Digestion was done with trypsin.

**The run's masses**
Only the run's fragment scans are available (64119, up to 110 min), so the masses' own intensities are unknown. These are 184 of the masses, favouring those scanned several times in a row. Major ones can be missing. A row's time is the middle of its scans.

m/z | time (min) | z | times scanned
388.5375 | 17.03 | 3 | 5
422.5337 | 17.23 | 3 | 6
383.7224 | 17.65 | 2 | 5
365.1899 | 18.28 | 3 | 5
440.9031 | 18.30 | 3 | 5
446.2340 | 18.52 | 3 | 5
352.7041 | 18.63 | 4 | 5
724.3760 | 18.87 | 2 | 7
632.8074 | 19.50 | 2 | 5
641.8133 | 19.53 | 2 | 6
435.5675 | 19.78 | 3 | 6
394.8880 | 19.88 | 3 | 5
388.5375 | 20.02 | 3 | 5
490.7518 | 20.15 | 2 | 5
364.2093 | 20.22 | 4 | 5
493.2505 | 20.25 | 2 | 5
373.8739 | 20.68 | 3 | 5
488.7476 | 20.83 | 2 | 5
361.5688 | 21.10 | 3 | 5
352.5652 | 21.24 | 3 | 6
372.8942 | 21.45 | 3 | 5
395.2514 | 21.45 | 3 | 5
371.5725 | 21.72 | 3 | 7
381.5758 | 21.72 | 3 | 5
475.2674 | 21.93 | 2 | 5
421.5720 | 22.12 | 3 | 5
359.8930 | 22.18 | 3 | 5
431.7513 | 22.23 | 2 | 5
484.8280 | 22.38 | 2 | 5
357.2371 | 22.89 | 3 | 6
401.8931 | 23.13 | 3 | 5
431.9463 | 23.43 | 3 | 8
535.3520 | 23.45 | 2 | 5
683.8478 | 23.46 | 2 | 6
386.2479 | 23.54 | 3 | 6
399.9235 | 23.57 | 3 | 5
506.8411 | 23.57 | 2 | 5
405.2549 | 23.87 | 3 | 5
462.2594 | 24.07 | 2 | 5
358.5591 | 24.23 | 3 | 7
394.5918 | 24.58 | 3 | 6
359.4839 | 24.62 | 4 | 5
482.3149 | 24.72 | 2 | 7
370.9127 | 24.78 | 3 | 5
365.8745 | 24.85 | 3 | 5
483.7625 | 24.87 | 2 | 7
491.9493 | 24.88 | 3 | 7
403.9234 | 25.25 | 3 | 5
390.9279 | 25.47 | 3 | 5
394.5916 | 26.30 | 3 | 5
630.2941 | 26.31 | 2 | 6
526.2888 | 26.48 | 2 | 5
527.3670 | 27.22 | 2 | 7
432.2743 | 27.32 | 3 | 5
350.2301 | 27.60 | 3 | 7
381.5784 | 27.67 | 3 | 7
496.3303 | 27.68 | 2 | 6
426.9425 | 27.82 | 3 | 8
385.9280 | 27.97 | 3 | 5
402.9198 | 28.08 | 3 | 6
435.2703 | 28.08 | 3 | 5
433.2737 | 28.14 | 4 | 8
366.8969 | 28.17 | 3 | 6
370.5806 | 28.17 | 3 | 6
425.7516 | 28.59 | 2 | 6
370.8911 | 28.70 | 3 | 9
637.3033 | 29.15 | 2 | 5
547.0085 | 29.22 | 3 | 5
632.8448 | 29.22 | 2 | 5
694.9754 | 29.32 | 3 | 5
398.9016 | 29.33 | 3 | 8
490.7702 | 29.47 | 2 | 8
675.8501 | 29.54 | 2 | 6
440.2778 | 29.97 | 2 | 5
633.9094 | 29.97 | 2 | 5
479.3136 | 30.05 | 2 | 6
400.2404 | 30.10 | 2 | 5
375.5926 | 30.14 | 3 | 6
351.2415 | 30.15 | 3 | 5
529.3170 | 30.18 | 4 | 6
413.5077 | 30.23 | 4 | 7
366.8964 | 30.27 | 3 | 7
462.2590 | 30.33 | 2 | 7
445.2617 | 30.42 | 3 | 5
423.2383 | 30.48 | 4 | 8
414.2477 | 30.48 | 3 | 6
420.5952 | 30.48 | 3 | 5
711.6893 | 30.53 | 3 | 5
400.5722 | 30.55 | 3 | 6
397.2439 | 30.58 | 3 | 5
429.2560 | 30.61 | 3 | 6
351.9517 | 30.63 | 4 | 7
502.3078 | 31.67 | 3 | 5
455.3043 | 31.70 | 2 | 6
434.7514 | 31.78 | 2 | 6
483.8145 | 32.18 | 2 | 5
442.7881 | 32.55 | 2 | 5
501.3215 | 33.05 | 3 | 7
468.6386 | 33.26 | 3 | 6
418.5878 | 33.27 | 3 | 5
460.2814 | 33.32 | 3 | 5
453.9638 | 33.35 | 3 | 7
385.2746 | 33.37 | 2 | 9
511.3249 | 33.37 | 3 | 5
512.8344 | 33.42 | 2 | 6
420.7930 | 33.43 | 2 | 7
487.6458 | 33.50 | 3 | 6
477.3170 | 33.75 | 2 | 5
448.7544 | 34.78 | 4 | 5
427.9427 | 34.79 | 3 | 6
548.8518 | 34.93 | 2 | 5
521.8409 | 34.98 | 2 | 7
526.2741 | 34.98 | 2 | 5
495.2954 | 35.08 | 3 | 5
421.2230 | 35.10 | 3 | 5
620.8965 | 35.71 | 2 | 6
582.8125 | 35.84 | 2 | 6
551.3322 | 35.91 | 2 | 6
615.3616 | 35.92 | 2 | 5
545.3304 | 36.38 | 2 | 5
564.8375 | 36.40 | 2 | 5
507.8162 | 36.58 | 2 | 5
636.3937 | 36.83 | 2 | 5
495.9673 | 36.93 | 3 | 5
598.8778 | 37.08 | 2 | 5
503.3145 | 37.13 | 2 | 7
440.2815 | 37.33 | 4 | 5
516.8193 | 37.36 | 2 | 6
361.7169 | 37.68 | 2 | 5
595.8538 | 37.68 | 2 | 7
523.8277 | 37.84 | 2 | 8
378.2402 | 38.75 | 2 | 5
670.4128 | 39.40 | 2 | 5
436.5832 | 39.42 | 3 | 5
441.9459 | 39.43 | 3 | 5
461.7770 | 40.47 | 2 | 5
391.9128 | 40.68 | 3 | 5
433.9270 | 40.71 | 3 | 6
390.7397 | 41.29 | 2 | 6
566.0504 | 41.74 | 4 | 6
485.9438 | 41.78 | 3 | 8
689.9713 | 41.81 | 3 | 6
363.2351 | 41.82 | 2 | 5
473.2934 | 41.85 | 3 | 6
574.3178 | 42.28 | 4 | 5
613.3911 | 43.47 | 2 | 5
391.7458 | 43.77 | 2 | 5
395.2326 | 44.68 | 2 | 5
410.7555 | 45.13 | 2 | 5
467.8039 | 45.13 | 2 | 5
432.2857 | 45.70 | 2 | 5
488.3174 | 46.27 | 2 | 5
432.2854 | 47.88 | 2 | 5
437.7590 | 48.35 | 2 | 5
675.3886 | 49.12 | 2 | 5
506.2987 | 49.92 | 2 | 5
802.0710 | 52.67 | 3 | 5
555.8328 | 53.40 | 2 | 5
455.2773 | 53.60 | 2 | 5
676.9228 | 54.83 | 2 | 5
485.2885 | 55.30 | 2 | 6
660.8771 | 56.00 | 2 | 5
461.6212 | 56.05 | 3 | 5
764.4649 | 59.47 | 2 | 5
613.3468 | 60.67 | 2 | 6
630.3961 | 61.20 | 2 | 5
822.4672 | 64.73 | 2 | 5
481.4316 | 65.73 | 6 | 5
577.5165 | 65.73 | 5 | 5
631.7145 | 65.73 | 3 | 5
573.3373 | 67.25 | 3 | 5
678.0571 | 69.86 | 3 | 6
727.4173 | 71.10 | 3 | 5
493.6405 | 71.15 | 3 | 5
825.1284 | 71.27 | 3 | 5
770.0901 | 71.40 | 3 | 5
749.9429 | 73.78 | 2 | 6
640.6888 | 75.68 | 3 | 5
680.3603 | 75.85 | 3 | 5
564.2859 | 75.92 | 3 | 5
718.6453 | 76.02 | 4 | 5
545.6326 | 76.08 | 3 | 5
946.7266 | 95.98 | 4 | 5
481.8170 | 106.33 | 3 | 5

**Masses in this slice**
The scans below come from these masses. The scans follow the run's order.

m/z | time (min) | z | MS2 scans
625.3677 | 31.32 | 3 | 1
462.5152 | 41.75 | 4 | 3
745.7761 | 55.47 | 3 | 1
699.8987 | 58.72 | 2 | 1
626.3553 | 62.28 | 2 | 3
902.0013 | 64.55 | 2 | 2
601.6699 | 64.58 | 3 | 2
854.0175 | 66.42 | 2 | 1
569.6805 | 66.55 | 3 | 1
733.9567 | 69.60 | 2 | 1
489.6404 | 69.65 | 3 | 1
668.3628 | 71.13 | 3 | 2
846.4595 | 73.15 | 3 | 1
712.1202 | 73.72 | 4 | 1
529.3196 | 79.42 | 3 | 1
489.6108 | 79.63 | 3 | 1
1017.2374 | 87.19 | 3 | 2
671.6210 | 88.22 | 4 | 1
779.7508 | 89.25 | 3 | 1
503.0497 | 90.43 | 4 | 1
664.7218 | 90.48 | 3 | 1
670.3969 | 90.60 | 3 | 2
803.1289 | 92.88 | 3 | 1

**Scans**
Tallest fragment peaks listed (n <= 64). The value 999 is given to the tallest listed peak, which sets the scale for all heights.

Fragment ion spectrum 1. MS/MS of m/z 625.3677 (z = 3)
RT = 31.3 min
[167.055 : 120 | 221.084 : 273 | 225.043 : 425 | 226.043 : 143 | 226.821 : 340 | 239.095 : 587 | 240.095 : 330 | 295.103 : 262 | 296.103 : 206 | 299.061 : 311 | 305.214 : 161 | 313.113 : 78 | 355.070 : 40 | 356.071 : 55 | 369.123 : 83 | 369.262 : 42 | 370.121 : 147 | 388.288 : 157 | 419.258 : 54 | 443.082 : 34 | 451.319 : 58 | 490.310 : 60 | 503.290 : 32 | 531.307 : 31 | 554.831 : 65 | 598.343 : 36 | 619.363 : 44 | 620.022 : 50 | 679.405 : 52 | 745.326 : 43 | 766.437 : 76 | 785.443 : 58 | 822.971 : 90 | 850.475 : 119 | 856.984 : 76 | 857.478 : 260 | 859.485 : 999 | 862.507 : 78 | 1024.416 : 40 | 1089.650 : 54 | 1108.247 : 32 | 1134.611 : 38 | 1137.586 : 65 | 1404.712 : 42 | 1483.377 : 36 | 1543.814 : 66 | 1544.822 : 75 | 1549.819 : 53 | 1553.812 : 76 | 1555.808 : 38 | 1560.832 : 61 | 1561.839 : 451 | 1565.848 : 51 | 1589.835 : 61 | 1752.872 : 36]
Likeliest peptide: (tmtpro)-K(tmtpro)GGQQ(deam)SGGNK(tmtpro) (likely, 65%)
Annotation: cleaved tag 305.21 | b1²⁺ 369.26 | y1 451.32 | b4²⁺ 490.31 | b5²⁺ 554.83 | b6²⁺ 598.34 | parent-H2O³⁺ 619.36 | y4 679.41 | y5 766.44 | y9 1137.59

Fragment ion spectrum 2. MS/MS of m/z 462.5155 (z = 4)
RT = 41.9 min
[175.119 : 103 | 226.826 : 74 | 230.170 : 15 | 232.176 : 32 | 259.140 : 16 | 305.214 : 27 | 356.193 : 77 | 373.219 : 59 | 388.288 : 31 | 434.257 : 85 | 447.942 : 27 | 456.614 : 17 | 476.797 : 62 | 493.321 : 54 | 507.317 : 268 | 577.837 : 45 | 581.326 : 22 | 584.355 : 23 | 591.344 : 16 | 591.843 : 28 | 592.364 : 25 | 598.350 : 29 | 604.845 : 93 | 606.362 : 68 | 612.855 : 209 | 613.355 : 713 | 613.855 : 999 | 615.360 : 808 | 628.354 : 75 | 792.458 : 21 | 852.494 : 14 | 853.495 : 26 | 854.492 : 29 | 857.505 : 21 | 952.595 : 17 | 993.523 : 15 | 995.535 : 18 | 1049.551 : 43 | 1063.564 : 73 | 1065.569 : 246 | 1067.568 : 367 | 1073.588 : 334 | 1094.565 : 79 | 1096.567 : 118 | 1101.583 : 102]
Likeliest peptide: unidentified

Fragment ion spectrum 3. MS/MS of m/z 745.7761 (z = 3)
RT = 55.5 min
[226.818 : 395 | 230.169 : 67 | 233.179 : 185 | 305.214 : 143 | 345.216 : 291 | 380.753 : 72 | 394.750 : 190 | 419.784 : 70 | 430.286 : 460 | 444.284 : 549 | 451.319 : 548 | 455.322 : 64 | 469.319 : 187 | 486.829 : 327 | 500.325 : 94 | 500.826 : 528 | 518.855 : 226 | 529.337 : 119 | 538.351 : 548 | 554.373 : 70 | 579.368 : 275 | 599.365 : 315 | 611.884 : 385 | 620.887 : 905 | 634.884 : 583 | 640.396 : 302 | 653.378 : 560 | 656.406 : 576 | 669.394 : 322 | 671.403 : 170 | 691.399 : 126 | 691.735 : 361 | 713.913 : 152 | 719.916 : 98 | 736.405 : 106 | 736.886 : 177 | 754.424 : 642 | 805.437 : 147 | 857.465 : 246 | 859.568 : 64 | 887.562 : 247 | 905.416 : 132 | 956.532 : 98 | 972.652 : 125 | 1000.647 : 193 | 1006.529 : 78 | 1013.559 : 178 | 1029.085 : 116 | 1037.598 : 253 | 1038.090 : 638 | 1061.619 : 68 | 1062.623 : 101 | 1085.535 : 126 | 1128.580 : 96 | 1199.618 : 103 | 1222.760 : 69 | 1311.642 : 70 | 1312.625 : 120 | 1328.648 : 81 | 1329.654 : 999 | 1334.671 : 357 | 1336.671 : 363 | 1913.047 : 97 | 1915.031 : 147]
Likeliest peptide: (tmtpro)-K(tmtpro)TVVADGVGQ(deam)GYK(tmtpro) (near certain, 98%)
Annotation: cleaved tag 305.21 | b2²⁺ 419.78 | y1 451.32 | b3²⁺ 469.32 | b4²⁺ 518.86 | b5²⁺ 554.37 | b6²⁺ 611.88 | b7²⁺ 640.40 | y3 671.40 | y5 857.47 | y6 956.53 | y7 1013.56 | y8 1128.58 | y9 1199.62 | b6 1222.76

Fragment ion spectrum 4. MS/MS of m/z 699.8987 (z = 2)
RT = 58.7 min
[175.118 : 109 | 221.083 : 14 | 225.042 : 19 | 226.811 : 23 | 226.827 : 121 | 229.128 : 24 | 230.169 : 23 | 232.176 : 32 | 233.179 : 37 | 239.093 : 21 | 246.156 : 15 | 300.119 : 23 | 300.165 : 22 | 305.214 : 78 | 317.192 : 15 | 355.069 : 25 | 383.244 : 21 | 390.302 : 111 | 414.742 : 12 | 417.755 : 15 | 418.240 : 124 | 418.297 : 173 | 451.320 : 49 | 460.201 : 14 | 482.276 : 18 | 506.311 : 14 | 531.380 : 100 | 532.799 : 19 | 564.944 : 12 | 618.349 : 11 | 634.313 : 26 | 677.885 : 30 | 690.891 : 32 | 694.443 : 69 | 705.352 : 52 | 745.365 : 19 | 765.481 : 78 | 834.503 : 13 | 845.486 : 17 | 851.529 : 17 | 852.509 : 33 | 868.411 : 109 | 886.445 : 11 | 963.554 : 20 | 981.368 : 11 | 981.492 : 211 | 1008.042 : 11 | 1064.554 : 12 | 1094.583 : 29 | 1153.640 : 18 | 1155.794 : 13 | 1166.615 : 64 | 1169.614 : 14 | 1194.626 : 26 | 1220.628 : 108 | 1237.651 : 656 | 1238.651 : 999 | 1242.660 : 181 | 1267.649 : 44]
Likeliest peptide: (tmtpro)-ILYASETAAR (near certain, 99%)
Annotation: y1 175.12 | y2-NH3 229.13 | y2 246.16 | y3-NH3 300.17 | cleaved tag 305.21 | y3 317.19 | a1 390.30 | y4 418.24 | b1 418.30 | b2 531.38 | y6 634.31 | parent-H2O²⁺ 690.89 | b3 694.44 | y7 705.35 | b4 765.48 | b5-H2O 834.50 | b5 852.51 | y8 868.41 | y9 981.49 | b8 1153.64

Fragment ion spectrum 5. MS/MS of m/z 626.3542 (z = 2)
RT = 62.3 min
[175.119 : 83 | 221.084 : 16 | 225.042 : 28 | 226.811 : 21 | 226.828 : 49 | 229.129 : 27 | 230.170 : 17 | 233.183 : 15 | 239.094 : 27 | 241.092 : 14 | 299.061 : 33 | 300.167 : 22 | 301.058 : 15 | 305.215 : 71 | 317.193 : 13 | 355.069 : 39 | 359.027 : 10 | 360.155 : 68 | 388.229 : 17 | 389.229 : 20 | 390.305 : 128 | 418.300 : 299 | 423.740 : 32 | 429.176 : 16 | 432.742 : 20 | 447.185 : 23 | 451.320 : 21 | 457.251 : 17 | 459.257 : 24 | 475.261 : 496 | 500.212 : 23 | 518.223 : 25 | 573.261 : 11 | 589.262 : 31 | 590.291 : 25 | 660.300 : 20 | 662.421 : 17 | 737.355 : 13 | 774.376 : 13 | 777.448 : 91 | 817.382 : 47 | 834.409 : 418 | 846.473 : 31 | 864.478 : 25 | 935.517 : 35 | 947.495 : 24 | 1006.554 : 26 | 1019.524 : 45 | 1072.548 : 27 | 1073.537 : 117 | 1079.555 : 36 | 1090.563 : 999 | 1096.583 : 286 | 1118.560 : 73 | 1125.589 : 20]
Likeliest peptide: (tmtpro)-LPFDSAAAR (near certain, 99%)
Annotation: y1 175.12 | y2-NH3 229.13 | y3-NH3 300.17 | cleaved tag 305.22 | y3 317.19 | int(PFD) 360.16 | y4 388.23 | a1 390.31 | b1 418.30 | int(PFDS) 447.19 | y5-H2O 457.25 | y5 475.26 | int(PFDSA) 518.22 | y6-NH3 573.26 | int(PFDSAA) 589.26 | y6 590.29 | b3 662.42 | y7 737.36 | b4 777.45 | y8-NH3 817.38 | y8 834.41 | b5-H2O 846.47 | b5 864.48 | b6 935.52 | b7 1006.55

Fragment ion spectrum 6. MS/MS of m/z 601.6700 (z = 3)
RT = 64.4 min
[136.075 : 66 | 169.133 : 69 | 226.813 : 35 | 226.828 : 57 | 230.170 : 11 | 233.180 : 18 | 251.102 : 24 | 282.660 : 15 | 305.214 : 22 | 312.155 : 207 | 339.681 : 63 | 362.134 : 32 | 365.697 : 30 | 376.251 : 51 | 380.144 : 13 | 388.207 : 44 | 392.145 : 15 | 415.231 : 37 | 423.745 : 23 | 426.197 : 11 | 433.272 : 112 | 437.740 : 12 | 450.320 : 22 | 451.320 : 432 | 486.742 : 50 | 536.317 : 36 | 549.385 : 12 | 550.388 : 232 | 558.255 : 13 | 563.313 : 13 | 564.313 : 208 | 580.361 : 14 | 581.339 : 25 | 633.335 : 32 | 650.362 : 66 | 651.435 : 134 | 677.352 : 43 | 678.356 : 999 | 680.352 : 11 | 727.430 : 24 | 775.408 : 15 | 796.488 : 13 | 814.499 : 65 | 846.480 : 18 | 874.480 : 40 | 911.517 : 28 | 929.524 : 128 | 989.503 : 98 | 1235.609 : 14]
Likeliest peptide: (tmtpro)-AGMNPVDYTVK(tmtpro) (near certain, 99%)
Annotation: Imm-Y 136.08 | cleaved tag 305.21 | int(PVD) 312.16 | int(DYT-H2O) 362.13 | b1 376.25 | int(DYT) 380.14 | int(NPVD) 426.20 | b2 433.27 | y1 451.32 | a3 536.32 | y2 550.39 | b3 564.31 | a4 650.36 | y3 651.44 | y9-NH3²⁺ 677.35 | b4 678.36 | b5 775.41 | y4-H2O 796.49 | y4 814.50 | a6 846.48 | b6 874.48 | y5-H2O 911.52 | y5 929.52 | b7 989.50 | b9-H2O 1235.61

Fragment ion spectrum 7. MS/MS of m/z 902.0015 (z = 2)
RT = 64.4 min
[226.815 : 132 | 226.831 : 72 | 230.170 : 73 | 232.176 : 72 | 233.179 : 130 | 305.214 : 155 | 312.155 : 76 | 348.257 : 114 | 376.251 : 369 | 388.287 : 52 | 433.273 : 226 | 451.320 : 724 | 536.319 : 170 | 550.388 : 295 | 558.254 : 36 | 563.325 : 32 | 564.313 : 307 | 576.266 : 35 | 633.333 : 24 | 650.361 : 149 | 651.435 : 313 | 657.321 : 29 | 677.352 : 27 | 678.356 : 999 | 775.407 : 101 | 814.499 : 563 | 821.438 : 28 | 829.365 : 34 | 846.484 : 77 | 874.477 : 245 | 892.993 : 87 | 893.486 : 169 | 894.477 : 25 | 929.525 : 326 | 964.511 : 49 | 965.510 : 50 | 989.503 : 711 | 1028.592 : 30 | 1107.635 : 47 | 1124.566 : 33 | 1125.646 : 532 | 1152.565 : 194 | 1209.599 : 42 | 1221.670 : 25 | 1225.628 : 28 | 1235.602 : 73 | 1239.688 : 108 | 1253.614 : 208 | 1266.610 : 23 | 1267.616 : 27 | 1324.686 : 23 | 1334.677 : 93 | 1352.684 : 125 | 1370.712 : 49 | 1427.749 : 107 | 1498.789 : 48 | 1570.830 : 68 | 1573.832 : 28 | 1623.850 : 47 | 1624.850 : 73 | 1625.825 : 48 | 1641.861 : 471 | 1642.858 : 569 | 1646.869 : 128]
Same neutral mass as scan 6, in a different charge state and at about the same time. Recurring here: scan 6's b5, b6, b7, y1, y2, y3, y4 and y5.
Likeliest peptide: (tmtpro)-AGMNPVDYTVK(tmtpro) (near certain, 99%)
Annotation: cleaved tag 305.21 | int(PVD) 312.16 | a1 348.26 | b1 376.25 | b2 433.27 | y1 451.32 | a3 536.32 | y2 550.39 | y7²⁺ 563.33 | b3 564.31 | int(PVDYT) 576.27 | a4 650.36 | y3 651.44 | y9-NH3²⁺ 677.35 | b4 678.36 | b5 775.41 | y4 814.50 | a6 846.48 | b6 874.48 | parent-H2O²⁺ 892.99 | parent-NH3²⁺ 893.49 | y5 929.53 | b7 989.50 | y6 1028.59 | y7-H2O 1107.64 | a8 1124.57 | y7 1125.65 | b8 1152.57 | y8-H2O 1221.67 | b9-H2O 1235.60 | y8 1239.69 | b9 1253.61 | a10 1324.69 | b10-H2O 1334.68 | b10 1352.68 | y10 1427.75

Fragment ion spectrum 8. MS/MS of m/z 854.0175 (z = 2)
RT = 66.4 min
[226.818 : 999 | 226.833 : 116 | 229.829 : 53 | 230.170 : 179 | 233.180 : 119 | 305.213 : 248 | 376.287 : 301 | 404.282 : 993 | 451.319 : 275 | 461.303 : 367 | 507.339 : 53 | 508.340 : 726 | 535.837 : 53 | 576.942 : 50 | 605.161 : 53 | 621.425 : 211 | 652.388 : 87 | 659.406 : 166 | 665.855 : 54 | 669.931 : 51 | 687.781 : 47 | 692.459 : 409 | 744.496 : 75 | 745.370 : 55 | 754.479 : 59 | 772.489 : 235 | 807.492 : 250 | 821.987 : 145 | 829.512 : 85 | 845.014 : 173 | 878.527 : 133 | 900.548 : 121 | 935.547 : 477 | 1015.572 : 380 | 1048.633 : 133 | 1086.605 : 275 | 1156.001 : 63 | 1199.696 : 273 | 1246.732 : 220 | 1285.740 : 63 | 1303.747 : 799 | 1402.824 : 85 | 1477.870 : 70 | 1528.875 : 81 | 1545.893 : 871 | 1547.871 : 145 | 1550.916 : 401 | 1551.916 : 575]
Likeliest peptide: (tmtpro)-VGPTLGADAIGK(tmtpro) (near certain, 99%)
Annotation: cleaved tag 305.21 | a1 376.29 | b1 404.28 | y1 451.32 | b2 461.30 | y2 508.34 | y3 621.43 | b4 659.41 | y4 692.46 | a5 744.50 | b5-H2O 754.48 | b5 772.49 | y5 807.49 | b6 829.51 | parent-H2O²⁺ 845.01 | y6 878.53 | b7 900.55 | y7 935.55 | b8 1015.57 | y8 1048.63 | b9 1086.61 | b10 1199.70 | y10 1246.73 | y11-H2O 1285.74 | y11 1303.75

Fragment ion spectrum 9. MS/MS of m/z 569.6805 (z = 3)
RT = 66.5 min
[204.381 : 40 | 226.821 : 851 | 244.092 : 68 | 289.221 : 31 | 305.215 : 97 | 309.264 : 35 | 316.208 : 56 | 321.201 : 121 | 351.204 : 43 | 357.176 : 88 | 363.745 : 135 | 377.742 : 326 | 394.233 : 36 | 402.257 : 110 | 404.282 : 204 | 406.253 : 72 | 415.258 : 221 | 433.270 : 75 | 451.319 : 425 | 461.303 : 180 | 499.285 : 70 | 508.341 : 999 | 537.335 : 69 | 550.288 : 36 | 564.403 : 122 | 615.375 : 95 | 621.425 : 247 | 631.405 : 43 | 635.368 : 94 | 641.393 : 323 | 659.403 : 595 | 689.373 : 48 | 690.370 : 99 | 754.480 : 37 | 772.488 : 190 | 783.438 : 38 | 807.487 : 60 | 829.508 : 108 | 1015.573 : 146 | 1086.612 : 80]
The same neutral mass as scan 8, at another charge and at about the same time. Shared peaks include that scan's b5, b6, b8, b9, y1, y2, y3 and y5.
Likeliest peptide: (tmtpro)-VGPTLGADAIGK(tmtpro) (near certain, 99%)
Annotation: int(GAD) 244.09 | cleaved tag 305.22 | int(LGAD) 357.18 | b1 404.28 | y1 451.32 | b2 461.30 | y2 508.34 | y3 621.43 | a4 631.41 | b4-H2O 641.39 | b4 659.40 | b5-H2O 754.48 | b5 772.49 | y5 807.49 | b6 829.51 | b8 1015.57 | b9 1086.61

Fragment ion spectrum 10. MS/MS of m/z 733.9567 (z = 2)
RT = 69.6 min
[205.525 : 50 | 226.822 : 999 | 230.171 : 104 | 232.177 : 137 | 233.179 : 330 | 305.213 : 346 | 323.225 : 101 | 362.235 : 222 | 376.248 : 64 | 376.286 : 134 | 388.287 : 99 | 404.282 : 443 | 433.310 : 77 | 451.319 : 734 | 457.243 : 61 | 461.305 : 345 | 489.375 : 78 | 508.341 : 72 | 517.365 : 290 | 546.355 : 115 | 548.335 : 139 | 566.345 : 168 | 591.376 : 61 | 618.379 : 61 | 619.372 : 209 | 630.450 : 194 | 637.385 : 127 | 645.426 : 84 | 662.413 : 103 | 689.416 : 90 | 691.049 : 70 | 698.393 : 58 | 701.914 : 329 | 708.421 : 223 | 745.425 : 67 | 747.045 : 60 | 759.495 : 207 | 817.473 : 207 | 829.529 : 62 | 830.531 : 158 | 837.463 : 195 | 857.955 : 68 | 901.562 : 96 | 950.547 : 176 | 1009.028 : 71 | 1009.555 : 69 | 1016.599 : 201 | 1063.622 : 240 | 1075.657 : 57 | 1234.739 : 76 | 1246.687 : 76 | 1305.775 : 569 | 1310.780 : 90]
Likeliest peptide: (tmtpro)-VLLEAADK(tmtpro) (near certain, 99%)
Annotation: cleaved tag 305.21 | a1 376.29 | b1 404.28 | y1-H2O 433.31 | y1 451.32 | a2 489.38 | b2 517.37 | y2-H2O 548.34 | y2 566.35 | y3-H2O 619.37 | b3 630.45 | y3 637.39 | y4 708.42 | b4 759.50 | b5 830.53 | y5 837.46 | b6 901.56 | y6 950.55 | b7 1016.60 | y7 1063.62

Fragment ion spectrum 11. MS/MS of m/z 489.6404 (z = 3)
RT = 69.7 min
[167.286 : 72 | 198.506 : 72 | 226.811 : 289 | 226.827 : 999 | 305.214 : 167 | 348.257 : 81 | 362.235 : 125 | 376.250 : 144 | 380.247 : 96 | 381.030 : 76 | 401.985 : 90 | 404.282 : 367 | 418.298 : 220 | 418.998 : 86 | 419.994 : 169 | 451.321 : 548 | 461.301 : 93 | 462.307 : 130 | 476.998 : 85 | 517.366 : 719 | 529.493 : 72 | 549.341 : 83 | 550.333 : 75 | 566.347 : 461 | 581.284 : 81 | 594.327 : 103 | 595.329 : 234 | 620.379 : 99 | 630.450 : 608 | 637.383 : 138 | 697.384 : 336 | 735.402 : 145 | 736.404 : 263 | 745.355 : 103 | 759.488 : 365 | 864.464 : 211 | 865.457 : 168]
The same neutral mass as scan 10, at another charge and at about the same time. The peaks in common include that scan's b1, b2, b3, b4, y1, y2 and y3.
Likeliest peptide: (tmtpro)-VLLEAADK(tmtpro) (near certain, 99%)
Annotation: cleaved tag 305.21 | b1 404.28 | y1 451.32 | b2 517.37 | y2 566.35 | b3 630.45 | y3 637.38 | b4 759.49

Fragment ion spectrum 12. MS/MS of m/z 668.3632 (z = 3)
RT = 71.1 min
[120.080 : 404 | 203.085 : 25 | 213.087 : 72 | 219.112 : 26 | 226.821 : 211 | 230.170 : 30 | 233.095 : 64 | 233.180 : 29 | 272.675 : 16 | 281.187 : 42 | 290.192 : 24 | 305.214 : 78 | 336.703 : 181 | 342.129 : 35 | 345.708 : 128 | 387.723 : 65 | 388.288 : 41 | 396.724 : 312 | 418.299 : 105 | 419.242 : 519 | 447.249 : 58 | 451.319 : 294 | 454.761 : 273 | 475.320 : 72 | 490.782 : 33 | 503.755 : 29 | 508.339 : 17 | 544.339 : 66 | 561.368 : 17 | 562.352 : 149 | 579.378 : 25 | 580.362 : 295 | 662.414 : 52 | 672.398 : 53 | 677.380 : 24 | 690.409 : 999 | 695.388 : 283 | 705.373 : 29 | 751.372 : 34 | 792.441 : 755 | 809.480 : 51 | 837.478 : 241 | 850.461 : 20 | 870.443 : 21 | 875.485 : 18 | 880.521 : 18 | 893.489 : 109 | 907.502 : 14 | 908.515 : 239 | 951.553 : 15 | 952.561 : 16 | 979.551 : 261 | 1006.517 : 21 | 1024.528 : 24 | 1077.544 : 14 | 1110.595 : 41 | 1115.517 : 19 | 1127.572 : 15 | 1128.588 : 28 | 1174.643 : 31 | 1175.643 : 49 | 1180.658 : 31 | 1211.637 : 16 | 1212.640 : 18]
Likeliest peptide: (tmtpro)-LGSQFAAMTPDEK(tmtpro) (near certain, 99%)
Annotation: Imm-F 120.08 | int(AM) 203.09 | int(PD) 213.09 | int(FA) 219.11 | int(MT) 233.10 | cleaved tag 305.21 | int(PDE) 342.13 | y4-H2O²⁺ 387.72 | y4²⁺ 396.72 | b1 418.30 | y5²⁺ 447.25 | y1 451.32 | b2 475.32 | b3-H2O 544.34 | b3 562.35 | y2 580.36 | a4 662.41 | b4-H2O 672.40 | y3-H2O 677.38 | b4 690.41 | y3 695.39 | y4 792.44 | a5 809.48 | b5 837.48 | y5-H2O 875.49 | a6 880.52 | y5 893.49 | b6 908.52 | a7 951.55 | a7 iso1 952.56 | b7 979.55 | y6-H2O 1006.52 | y6 1024.53 | b8 1110.60 | b9 1211.64 | b9 iso1 1212.64

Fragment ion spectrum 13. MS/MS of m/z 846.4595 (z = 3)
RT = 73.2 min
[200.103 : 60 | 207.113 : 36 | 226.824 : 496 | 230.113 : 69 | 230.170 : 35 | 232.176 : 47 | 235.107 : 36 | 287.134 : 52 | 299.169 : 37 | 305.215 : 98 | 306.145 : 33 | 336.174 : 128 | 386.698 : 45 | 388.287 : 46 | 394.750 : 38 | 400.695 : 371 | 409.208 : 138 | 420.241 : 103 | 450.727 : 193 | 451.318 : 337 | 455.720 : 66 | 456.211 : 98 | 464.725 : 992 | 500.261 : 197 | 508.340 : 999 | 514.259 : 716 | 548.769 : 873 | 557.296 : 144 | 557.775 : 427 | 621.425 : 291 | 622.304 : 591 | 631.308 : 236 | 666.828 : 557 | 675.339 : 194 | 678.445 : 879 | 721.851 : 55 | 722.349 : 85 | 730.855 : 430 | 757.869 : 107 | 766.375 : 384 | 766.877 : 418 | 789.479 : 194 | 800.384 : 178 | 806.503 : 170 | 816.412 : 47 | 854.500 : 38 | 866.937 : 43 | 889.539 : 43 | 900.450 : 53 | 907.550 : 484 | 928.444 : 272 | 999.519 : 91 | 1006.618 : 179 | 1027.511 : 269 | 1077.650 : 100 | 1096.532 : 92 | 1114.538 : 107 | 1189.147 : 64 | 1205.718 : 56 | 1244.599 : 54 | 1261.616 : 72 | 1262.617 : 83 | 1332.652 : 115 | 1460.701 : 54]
Likeliest peptide: (tmtpro)-DHNEQVSFAQAVTQGLGK(tmtpro) (near certain, 99%)
Annotation: int(AQ) 200.10 | int(SF-CO) 207.11 | int(TQ) 230.11 | int(SF) 235.11 | int(TQG) 287.13 | int(QAV) 299.17 | cleaved tag 305.22 | int(SFA) 306.15 | b3²⁺ 336.17 | b4²⁺ 400.70 | b1 420.24 | y1 451.32 | b5-H2O²⁺ 455.72 | b5-NH3²⁺ 456.21 | b5²⁺ 464.73 | y2 508.34 | b6²⁺ 514.26 | b7-H2O²⁺ 548.77 | b2 557.30 | b7²⁺ 557.78 | y3 621.43 | b8-H2O²⁺ 622.30 | b8²⁺ 631.31 | b9²⁺ 666.83 | y4 678.45 | b10-H2O²⁺ 721.85 | b10-NH3²⁺ 722.35 | b10²⁺ 730.86 | b11²⁺ 766.38 | b11²⁺ iso1 766.88 | y5-NH3 789.48 | b4 800.38 | y5 806.50 | y6-H2O 889.54 | a5 900.45 | y6 907.55 | b5 928.44 | a6 999.52 | y7 1006.62 | b6 1027.51 | y8 1077.65 | b7-H2O 1096.53 | b7 1114.54 | y9 1205.72 | b8 1261.62 | b8 iso1 1262.62 | b9 1332.65 | b10 1460.70

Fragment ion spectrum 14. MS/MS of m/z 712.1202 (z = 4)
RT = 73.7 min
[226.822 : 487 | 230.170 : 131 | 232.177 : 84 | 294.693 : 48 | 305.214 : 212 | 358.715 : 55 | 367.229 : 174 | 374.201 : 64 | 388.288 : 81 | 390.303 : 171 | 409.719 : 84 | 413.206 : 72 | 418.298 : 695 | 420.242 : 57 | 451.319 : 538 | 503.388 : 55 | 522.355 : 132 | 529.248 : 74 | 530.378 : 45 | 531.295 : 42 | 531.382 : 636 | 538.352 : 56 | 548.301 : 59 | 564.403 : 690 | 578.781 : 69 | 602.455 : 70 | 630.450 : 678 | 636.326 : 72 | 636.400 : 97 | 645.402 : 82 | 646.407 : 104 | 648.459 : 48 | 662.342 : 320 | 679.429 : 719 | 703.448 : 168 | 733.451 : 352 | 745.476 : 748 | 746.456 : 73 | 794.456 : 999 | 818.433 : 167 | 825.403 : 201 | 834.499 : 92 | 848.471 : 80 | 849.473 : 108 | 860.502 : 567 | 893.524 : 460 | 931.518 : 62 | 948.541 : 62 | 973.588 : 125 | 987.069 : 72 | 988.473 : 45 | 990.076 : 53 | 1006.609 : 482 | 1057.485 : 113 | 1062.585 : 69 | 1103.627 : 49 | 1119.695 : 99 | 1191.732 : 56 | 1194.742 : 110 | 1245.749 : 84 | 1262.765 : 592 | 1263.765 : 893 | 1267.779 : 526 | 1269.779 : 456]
Likeliest peptide: (tmtpro)-DQNYYSVAVNAGYYVTPNAK(tmtpro) (very likely, 90%)
Annotation: cleaved tag 305.21 | y4-NH3²⁺ 358.72 | y4²⁺ 367.23 | b1 420.24 | y1 451.32 | y2 522.36 | b2 548.30 | y3 636.40 | b3 662.34 | y4 733.45 | b4 825.40 | y5 834.50 | b5 988.47 | b6-H2O 1057.49

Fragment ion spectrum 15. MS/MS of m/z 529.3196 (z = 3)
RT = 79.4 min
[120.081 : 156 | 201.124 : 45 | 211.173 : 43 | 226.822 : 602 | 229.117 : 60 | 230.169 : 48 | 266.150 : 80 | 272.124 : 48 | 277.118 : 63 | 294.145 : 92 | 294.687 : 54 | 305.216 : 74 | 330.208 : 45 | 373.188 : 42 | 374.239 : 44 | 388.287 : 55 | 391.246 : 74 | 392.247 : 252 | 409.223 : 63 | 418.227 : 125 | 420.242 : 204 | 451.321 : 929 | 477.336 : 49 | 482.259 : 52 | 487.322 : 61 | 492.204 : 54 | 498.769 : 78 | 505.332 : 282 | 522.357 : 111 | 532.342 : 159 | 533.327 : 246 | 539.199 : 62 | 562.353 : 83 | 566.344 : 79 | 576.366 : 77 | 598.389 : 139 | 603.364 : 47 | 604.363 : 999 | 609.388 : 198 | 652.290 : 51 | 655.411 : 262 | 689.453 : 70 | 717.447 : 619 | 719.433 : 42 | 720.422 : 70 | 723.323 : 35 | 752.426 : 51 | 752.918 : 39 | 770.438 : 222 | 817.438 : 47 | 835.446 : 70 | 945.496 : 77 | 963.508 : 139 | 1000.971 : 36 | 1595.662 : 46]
Likeliest peptide: (tmtpro)-DIALVDGFK(tmtpro) (near certain, 99%)
Annotation: Imm-F 120.08 | int(VDG) 272.12 | cleaved tag 305.22 | a1 392.25 | b1 420.24 | y1 451.32 | a2 505.33 | b2 533.33 | a3 576.37 | y2 598.39 | b3 604.36 | y3 655.41 | a4 689.45 | b4 717.45 | y4-H2O 752.43 | y4 770.44

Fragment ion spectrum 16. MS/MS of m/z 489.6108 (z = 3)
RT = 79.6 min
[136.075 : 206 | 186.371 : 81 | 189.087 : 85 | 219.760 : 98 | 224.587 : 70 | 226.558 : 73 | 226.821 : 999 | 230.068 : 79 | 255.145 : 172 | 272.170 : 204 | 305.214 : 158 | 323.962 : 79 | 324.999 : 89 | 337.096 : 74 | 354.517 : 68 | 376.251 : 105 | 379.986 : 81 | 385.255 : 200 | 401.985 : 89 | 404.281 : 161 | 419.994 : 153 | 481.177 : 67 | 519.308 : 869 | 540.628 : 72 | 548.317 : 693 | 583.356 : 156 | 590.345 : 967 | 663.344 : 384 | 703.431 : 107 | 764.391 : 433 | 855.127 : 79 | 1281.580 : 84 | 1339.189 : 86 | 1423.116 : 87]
Likeliest peptide: (tmtpro)-VDAITDYLPR (near certain, 99%)
Annotation: Imm-Y 136.08 | y2-NH3 255.15 | y2 272.17 | cleaved tag 305.21 | y3 385.26 | b1 404.28 | b2 519.31 | y4 548.32 | b3 590.35 | y5 663.34 | b4 703.43 | y6 764.39

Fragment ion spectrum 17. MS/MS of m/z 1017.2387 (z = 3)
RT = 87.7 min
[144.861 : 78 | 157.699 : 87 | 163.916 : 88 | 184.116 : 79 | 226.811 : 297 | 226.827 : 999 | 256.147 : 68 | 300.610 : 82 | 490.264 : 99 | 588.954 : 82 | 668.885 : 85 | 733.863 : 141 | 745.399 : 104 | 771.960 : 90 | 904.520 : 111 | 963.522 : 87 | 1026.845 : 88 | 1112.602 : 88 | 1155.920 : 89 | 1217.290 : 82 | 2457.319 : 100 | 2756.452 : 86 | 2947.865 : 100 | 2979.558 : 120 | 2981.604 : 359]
Likeliest peptide: no reliable match

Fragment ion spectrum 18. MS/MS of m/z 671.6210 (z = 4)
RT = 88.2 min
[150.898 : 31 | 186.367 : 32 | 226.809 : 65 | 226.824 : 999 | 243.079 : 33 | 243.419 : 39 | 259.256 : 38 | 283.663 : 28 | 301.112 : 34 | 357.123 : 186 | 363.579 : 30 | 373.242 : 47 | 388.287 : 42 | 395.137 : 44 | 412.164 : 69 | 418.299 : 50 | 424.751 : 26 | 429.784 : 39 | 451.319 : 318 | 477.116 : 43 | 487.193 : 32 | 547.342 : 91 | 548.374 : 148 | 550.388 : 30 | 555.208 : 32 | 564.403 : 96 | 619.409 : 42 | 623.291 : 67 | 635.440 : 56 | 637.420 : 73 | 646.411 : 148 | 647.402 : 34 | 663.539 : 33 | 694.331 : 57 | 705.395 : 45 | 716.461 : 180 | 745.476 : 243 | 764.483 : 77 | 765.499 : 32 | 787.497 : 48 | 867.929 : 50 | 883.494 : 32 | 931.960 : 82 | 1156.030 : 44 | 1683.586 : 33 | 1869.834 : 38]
Likeliest peptide: (tmtpro)-IEVVIANNDAMAM(ox)GAVEALK(tmtpro) (toss-up, 45%) / (tmtpro)-IEVVIANNDAM(ox)AMGAVEALK(tmtpro) (toss-up, 40%)
Annotation (top candidate): int(NDA) 301.11 | b1 418.30 | y1 451.32 | b2 547.34 | y2 564.40 | y3 635.44 | b3 646.41 | b4 745.48 | y4 764.48

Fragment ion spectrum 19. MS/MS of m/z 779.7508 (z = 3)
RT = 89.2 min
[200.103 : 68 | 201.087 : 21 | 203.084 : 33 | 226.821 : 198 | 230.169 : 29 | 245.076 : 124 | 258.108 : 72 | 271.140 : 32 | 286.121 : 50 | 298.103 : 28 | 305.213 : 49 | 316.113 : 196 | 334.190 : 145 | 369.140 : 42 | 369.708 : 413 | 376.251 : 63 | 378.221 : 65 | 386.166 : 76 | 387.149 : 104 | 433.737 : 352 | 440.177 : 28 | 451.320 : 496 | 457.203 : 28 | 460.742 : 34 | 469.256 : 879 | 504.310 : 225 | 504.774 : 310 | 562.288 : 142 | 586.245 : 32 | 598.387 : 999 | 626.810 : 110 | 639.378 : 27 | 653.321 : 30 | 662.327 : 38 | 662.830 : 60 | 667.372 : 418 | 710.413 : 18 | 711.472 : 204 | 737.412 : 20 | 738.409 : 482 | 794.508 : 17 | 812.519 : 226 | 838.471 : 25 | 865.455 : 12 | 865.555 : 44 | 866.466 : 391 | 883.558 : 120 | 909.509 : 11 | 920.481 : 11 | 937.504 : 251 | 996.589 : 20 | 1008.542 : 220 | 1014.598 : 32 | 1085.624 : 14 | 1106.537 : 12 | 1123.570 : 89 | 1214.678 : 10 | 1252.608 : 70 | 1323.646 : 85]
Likeliest peptide: (tmtpro)-AQYAQAADEAMATLFK(tmtpro) (near certain, 99%)
Annotation: int(AQ) 200.10 | int(EA) 201.09 | int(AM) 203.08 | int(DE) 245.08 | int(AAD) 258.11 | int(AQA) 271.14 | int(ADE-H2O) 298.10 | cleaved tag 305.21 | int(ADE) 316.11 | b1 376.25 | int(QAAD) 386.17 | int(AADE) 387.15 | y1 451.32 | b2 504.31 | y2 598.39 | a3 639.38 | b3 667.37 | a4 710.41 | y3 711.47 | b4 738.41 | y4-H2O 794.51 | y4 812.52 | a5 838.47 | b5 866.47 | y5 883.56 | a6 909.51 | b6-NH3 920.48 | b6 937.50 | y6-H2O 996.59 | b7 1008.54 | y6 1014.60 | y7 1085.62 | b8-NH3 1106.54 | b8 1123.57 | y8 1214.68 | b9 1252.61 | b10 1323.65

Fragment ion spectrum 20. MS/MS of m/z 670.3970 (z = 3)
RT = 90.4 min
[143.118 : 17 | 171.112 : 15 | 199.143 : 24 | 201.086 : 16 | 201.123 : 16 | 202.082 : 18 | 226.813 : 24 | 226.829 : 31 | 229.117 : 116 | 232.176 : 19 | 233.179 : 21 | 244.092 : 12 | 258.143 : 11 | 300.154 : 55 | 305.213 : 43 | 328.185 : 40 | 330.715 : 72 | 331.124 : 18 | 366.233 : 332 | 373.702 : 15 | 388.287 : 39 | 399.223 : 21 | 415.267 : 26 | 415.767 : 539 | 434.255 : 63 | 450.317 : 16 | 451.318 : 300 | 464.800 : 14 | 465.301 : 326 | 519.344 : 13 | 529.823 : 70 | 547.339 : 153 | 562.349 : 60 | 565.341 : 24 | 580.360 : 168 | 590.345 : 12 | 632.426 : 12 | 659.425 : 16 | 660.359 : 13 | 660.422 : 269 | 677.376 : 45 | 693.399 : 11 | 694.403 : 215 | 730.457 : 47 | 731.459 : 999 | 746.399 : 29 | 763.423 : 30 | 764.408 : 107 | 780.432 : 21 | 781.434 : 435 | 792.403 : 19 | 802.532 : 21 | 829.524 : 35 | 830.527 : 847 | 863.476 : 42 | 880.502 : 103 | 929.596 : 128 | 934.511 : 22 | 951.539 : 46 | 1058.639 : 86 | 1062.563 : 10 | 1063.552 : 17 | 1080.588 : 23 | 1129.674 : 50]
Likeliest peptide: (tmtpro)-EILAVVEAVSNEK(tmtpro) (near certain, 99%)
Annotation: int(AV-CO) 143.12 | int(AV) 171.11 | int(VV) 199.14 | int(EA) 201.09 | int(VE-CO) 201.12 | int(SN) 202.08 | int(VE) 229.12 | int(NE) 244.09 | int(AVS) 258.14 | int(VEA) 300.15 | cleaved tag 305.21 | int(VVE) 328.19 | int(SNE) 331.12 | int(AVVE) 399.22 | b1 434.26 | y1 451.32 | a2 519.34 | b2 547.34 | y2-H2O 562.35 | y2 580.36 | a3 632.43 | b3 660.42 | y3-NH3 677.38 | y3 694.40 | b4 731.46 | y4-H2O 763.42 | y4-NH3 764.41 | y4 781.43 | a5 802.53 | b5 830.53 | y5-NH3 863.48 | y5 880.50 | b6 929.60 | y6-NH3 934.51 | y6 951.54 | b7 1058.64 | y7-H2O 1062.56 | y7-NH3 1063.55 | y7 1080.59 | b8 1129.67

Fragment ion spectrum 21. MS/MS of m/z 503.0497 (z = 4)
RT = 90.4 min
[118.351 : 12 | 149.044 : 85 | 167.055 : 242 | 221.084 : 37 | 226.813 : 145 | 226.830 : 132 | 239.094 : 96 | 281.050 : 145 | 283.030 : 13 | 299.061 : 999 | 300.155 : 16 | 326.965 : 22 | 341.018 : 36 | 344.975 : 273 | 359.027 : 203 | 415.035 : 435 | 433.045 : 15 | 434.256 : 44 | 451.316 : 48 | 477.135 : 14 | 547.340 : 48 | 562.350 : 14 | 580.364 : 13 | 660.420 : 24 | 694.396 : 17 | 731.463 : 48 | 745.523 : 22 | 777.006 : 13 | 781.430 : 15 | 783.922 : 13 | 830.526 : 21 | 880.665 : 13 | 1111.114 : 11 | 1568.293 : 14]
Same neutral mass as scan 20, at another charge and at about the same time. The peaks in common include scan 20's b2, b3, b4, b5, y1, y2, y3 and y4.
Likeliest peptide: (tmtpro)-EILAVVEAVSNEK(tmtpro) (very likely, 90%)
Annotation: b1 434.26 | y1 451.32 | b2 547.34 | y2-H2O 562.35 | y2 580.36 | b3 660.42 | y3 694.40 | b4 731.46 | y4 781.43 | b5 830.53

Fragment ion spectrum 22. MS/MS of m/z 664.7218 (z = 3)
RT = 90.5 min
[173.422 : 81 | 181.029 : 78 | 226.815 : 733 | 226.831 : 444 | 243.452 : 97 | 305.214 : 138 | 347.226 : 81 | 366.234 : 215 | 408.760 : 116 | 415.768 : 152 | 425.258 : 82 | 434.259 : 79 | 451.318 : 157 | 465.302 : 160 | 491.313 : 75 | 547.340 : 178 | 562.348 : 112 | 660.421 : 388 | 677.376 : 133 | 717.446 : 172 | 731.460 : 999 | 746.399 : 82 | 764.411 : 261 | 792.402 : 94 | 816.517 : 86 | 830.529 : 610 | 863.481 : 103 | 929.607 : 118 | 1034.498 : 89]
Relative to scan 20, this peptide measures about 17.03 Da lighter. Shared peaks include scan 20's b1, b2, b3, b4, b5, b6 and y1. Moved by the same mass: that scan's y3 to 677.38, y4 to 764.41, y5 to 863.48.
Likeliest peptide: (tmtpro)-EILAVVEAVSN(-nh3)EK(tmtpro) (likely, 75%)
Annotation: cleaved tag 305.21 | b1 434.26 | y1 451.32 | b2 547.34 | y2-H2O 562.35 | b3 660.42 | y3 677.38 | b4 731.46 | y4-H2O 746.40 | y4 764.41 | b5 830.53 | y5 863.48 | b6 929.61

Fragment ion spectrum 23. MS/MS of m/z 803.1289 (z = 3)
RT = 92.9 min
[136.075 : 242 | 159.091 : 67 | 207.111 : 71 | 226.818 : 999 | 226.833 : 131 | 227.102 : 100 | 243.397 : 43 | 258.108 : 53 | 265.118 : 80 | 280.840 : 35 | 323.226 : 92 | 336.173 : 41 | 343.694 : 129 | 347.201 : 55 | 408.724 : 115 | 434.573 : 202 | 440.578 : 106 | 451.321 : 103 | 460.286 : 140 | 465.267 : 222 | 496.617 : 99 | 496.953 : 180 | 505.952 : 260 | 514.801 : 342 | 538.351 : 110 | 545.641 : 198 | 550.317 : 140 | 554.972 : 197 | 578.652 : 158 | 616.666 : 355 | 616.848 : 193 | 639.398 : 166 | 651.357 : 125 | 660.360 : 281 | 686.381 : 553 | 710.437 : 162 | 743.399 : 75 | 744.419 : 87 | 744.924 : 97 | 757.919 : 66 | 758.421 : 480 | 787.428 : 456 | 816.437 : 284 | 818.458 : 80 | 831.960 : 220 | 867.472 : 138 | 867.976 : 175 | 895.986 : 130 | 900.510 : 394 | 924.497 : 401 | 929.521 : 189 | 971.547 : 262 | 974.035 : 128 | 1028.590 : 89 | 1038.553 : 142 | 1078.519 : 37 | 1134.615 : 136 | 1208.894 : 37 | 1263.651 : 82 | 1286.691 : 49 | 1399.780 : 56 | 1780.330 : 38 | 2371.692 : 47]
Likeliest peptide: (tmtpro)-VGPEEIVAGELLWATSK(tmtpro) (very likely, 90%)
Annotation: Imm-W 159.09 | y1 451.32 | y2 538.35 | y3 639.40 | y4 710.44 | b5 816.44 | b6 929.52 | y15²⁺ 974.04 | b7 1028.59

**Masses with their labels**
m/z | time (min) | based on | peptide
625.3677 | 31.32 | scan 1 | (tmtpro)-K(tmtpro)GGQQ(deam)SGGNK(tmtpro) (uncertain)
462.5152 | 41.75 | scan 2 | unknown
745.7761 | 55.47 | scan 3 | (tmtpro)-K(tmtpro)TVVADGVGQ(deam)GYK(tmtpro)
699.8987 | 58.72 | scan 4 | (tmtpro)-ILYASETAAR
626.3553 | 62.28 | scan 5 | (tmtpro)-LPFDSAAAR
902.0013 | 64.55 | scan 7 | (tmtpro)-AGMNPVDYTVK(tmtpro)
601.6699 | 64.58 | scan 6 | (tmtpro)-AGMNPVDYTVK(tmtpro)
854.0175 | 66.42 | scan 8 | (tmtpro)-VGPTLGADAIGK(tmtpro)
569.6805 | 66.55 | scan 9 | (tmtpro)-VGPTLGADAIGK(tmtpro)
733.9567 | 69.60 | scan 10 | (tmtpro)-VLLEAADK(tmtpro)
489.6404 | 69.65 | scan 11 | (tmtpro)-VLLEAADK(tmtpro)
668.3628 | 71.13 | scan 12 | (tmtpro)-LGSQFAAMTPDEK(tmtpro)
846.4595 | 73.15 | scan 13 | (tmtpro)-DHNEQVSFAQAVTQGLGK(tmtpro)
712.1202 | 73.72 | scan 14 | (tmtpro)-DQNYYSVAVNAGYYVTPNAK(tmtpro)
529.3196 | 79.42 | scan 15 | (tmtpro)-DIALVDGFK(tmtpro)
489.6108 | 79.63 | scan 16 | (tmtpro)-VDAITDYLPR
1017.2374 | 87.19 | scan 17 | unknown
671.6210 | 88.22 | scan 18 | (tmtpro)-IEVVIANNDAMAM(ox)GAVEALK(tmtpro) (site uncertain)
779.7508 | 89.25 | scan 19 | (tmtpro)-AQYAQAADEAMATLFK(tmtpro)
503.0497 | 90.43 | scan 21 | (tmtpro)-EILAVVEAVSNEK(tmtpro)
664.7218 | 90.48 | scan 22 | (tmtpro)-EILAVVEAVSN(-nh3)EK(tmtpro) (uncertain)
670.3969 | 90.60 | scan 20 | (tmtpro)-EILAVVEAVSNEK(tmtpro)
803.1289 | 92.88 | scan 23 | (tmtpro)-VGPEEIVAGELLWATSK(tmtpro)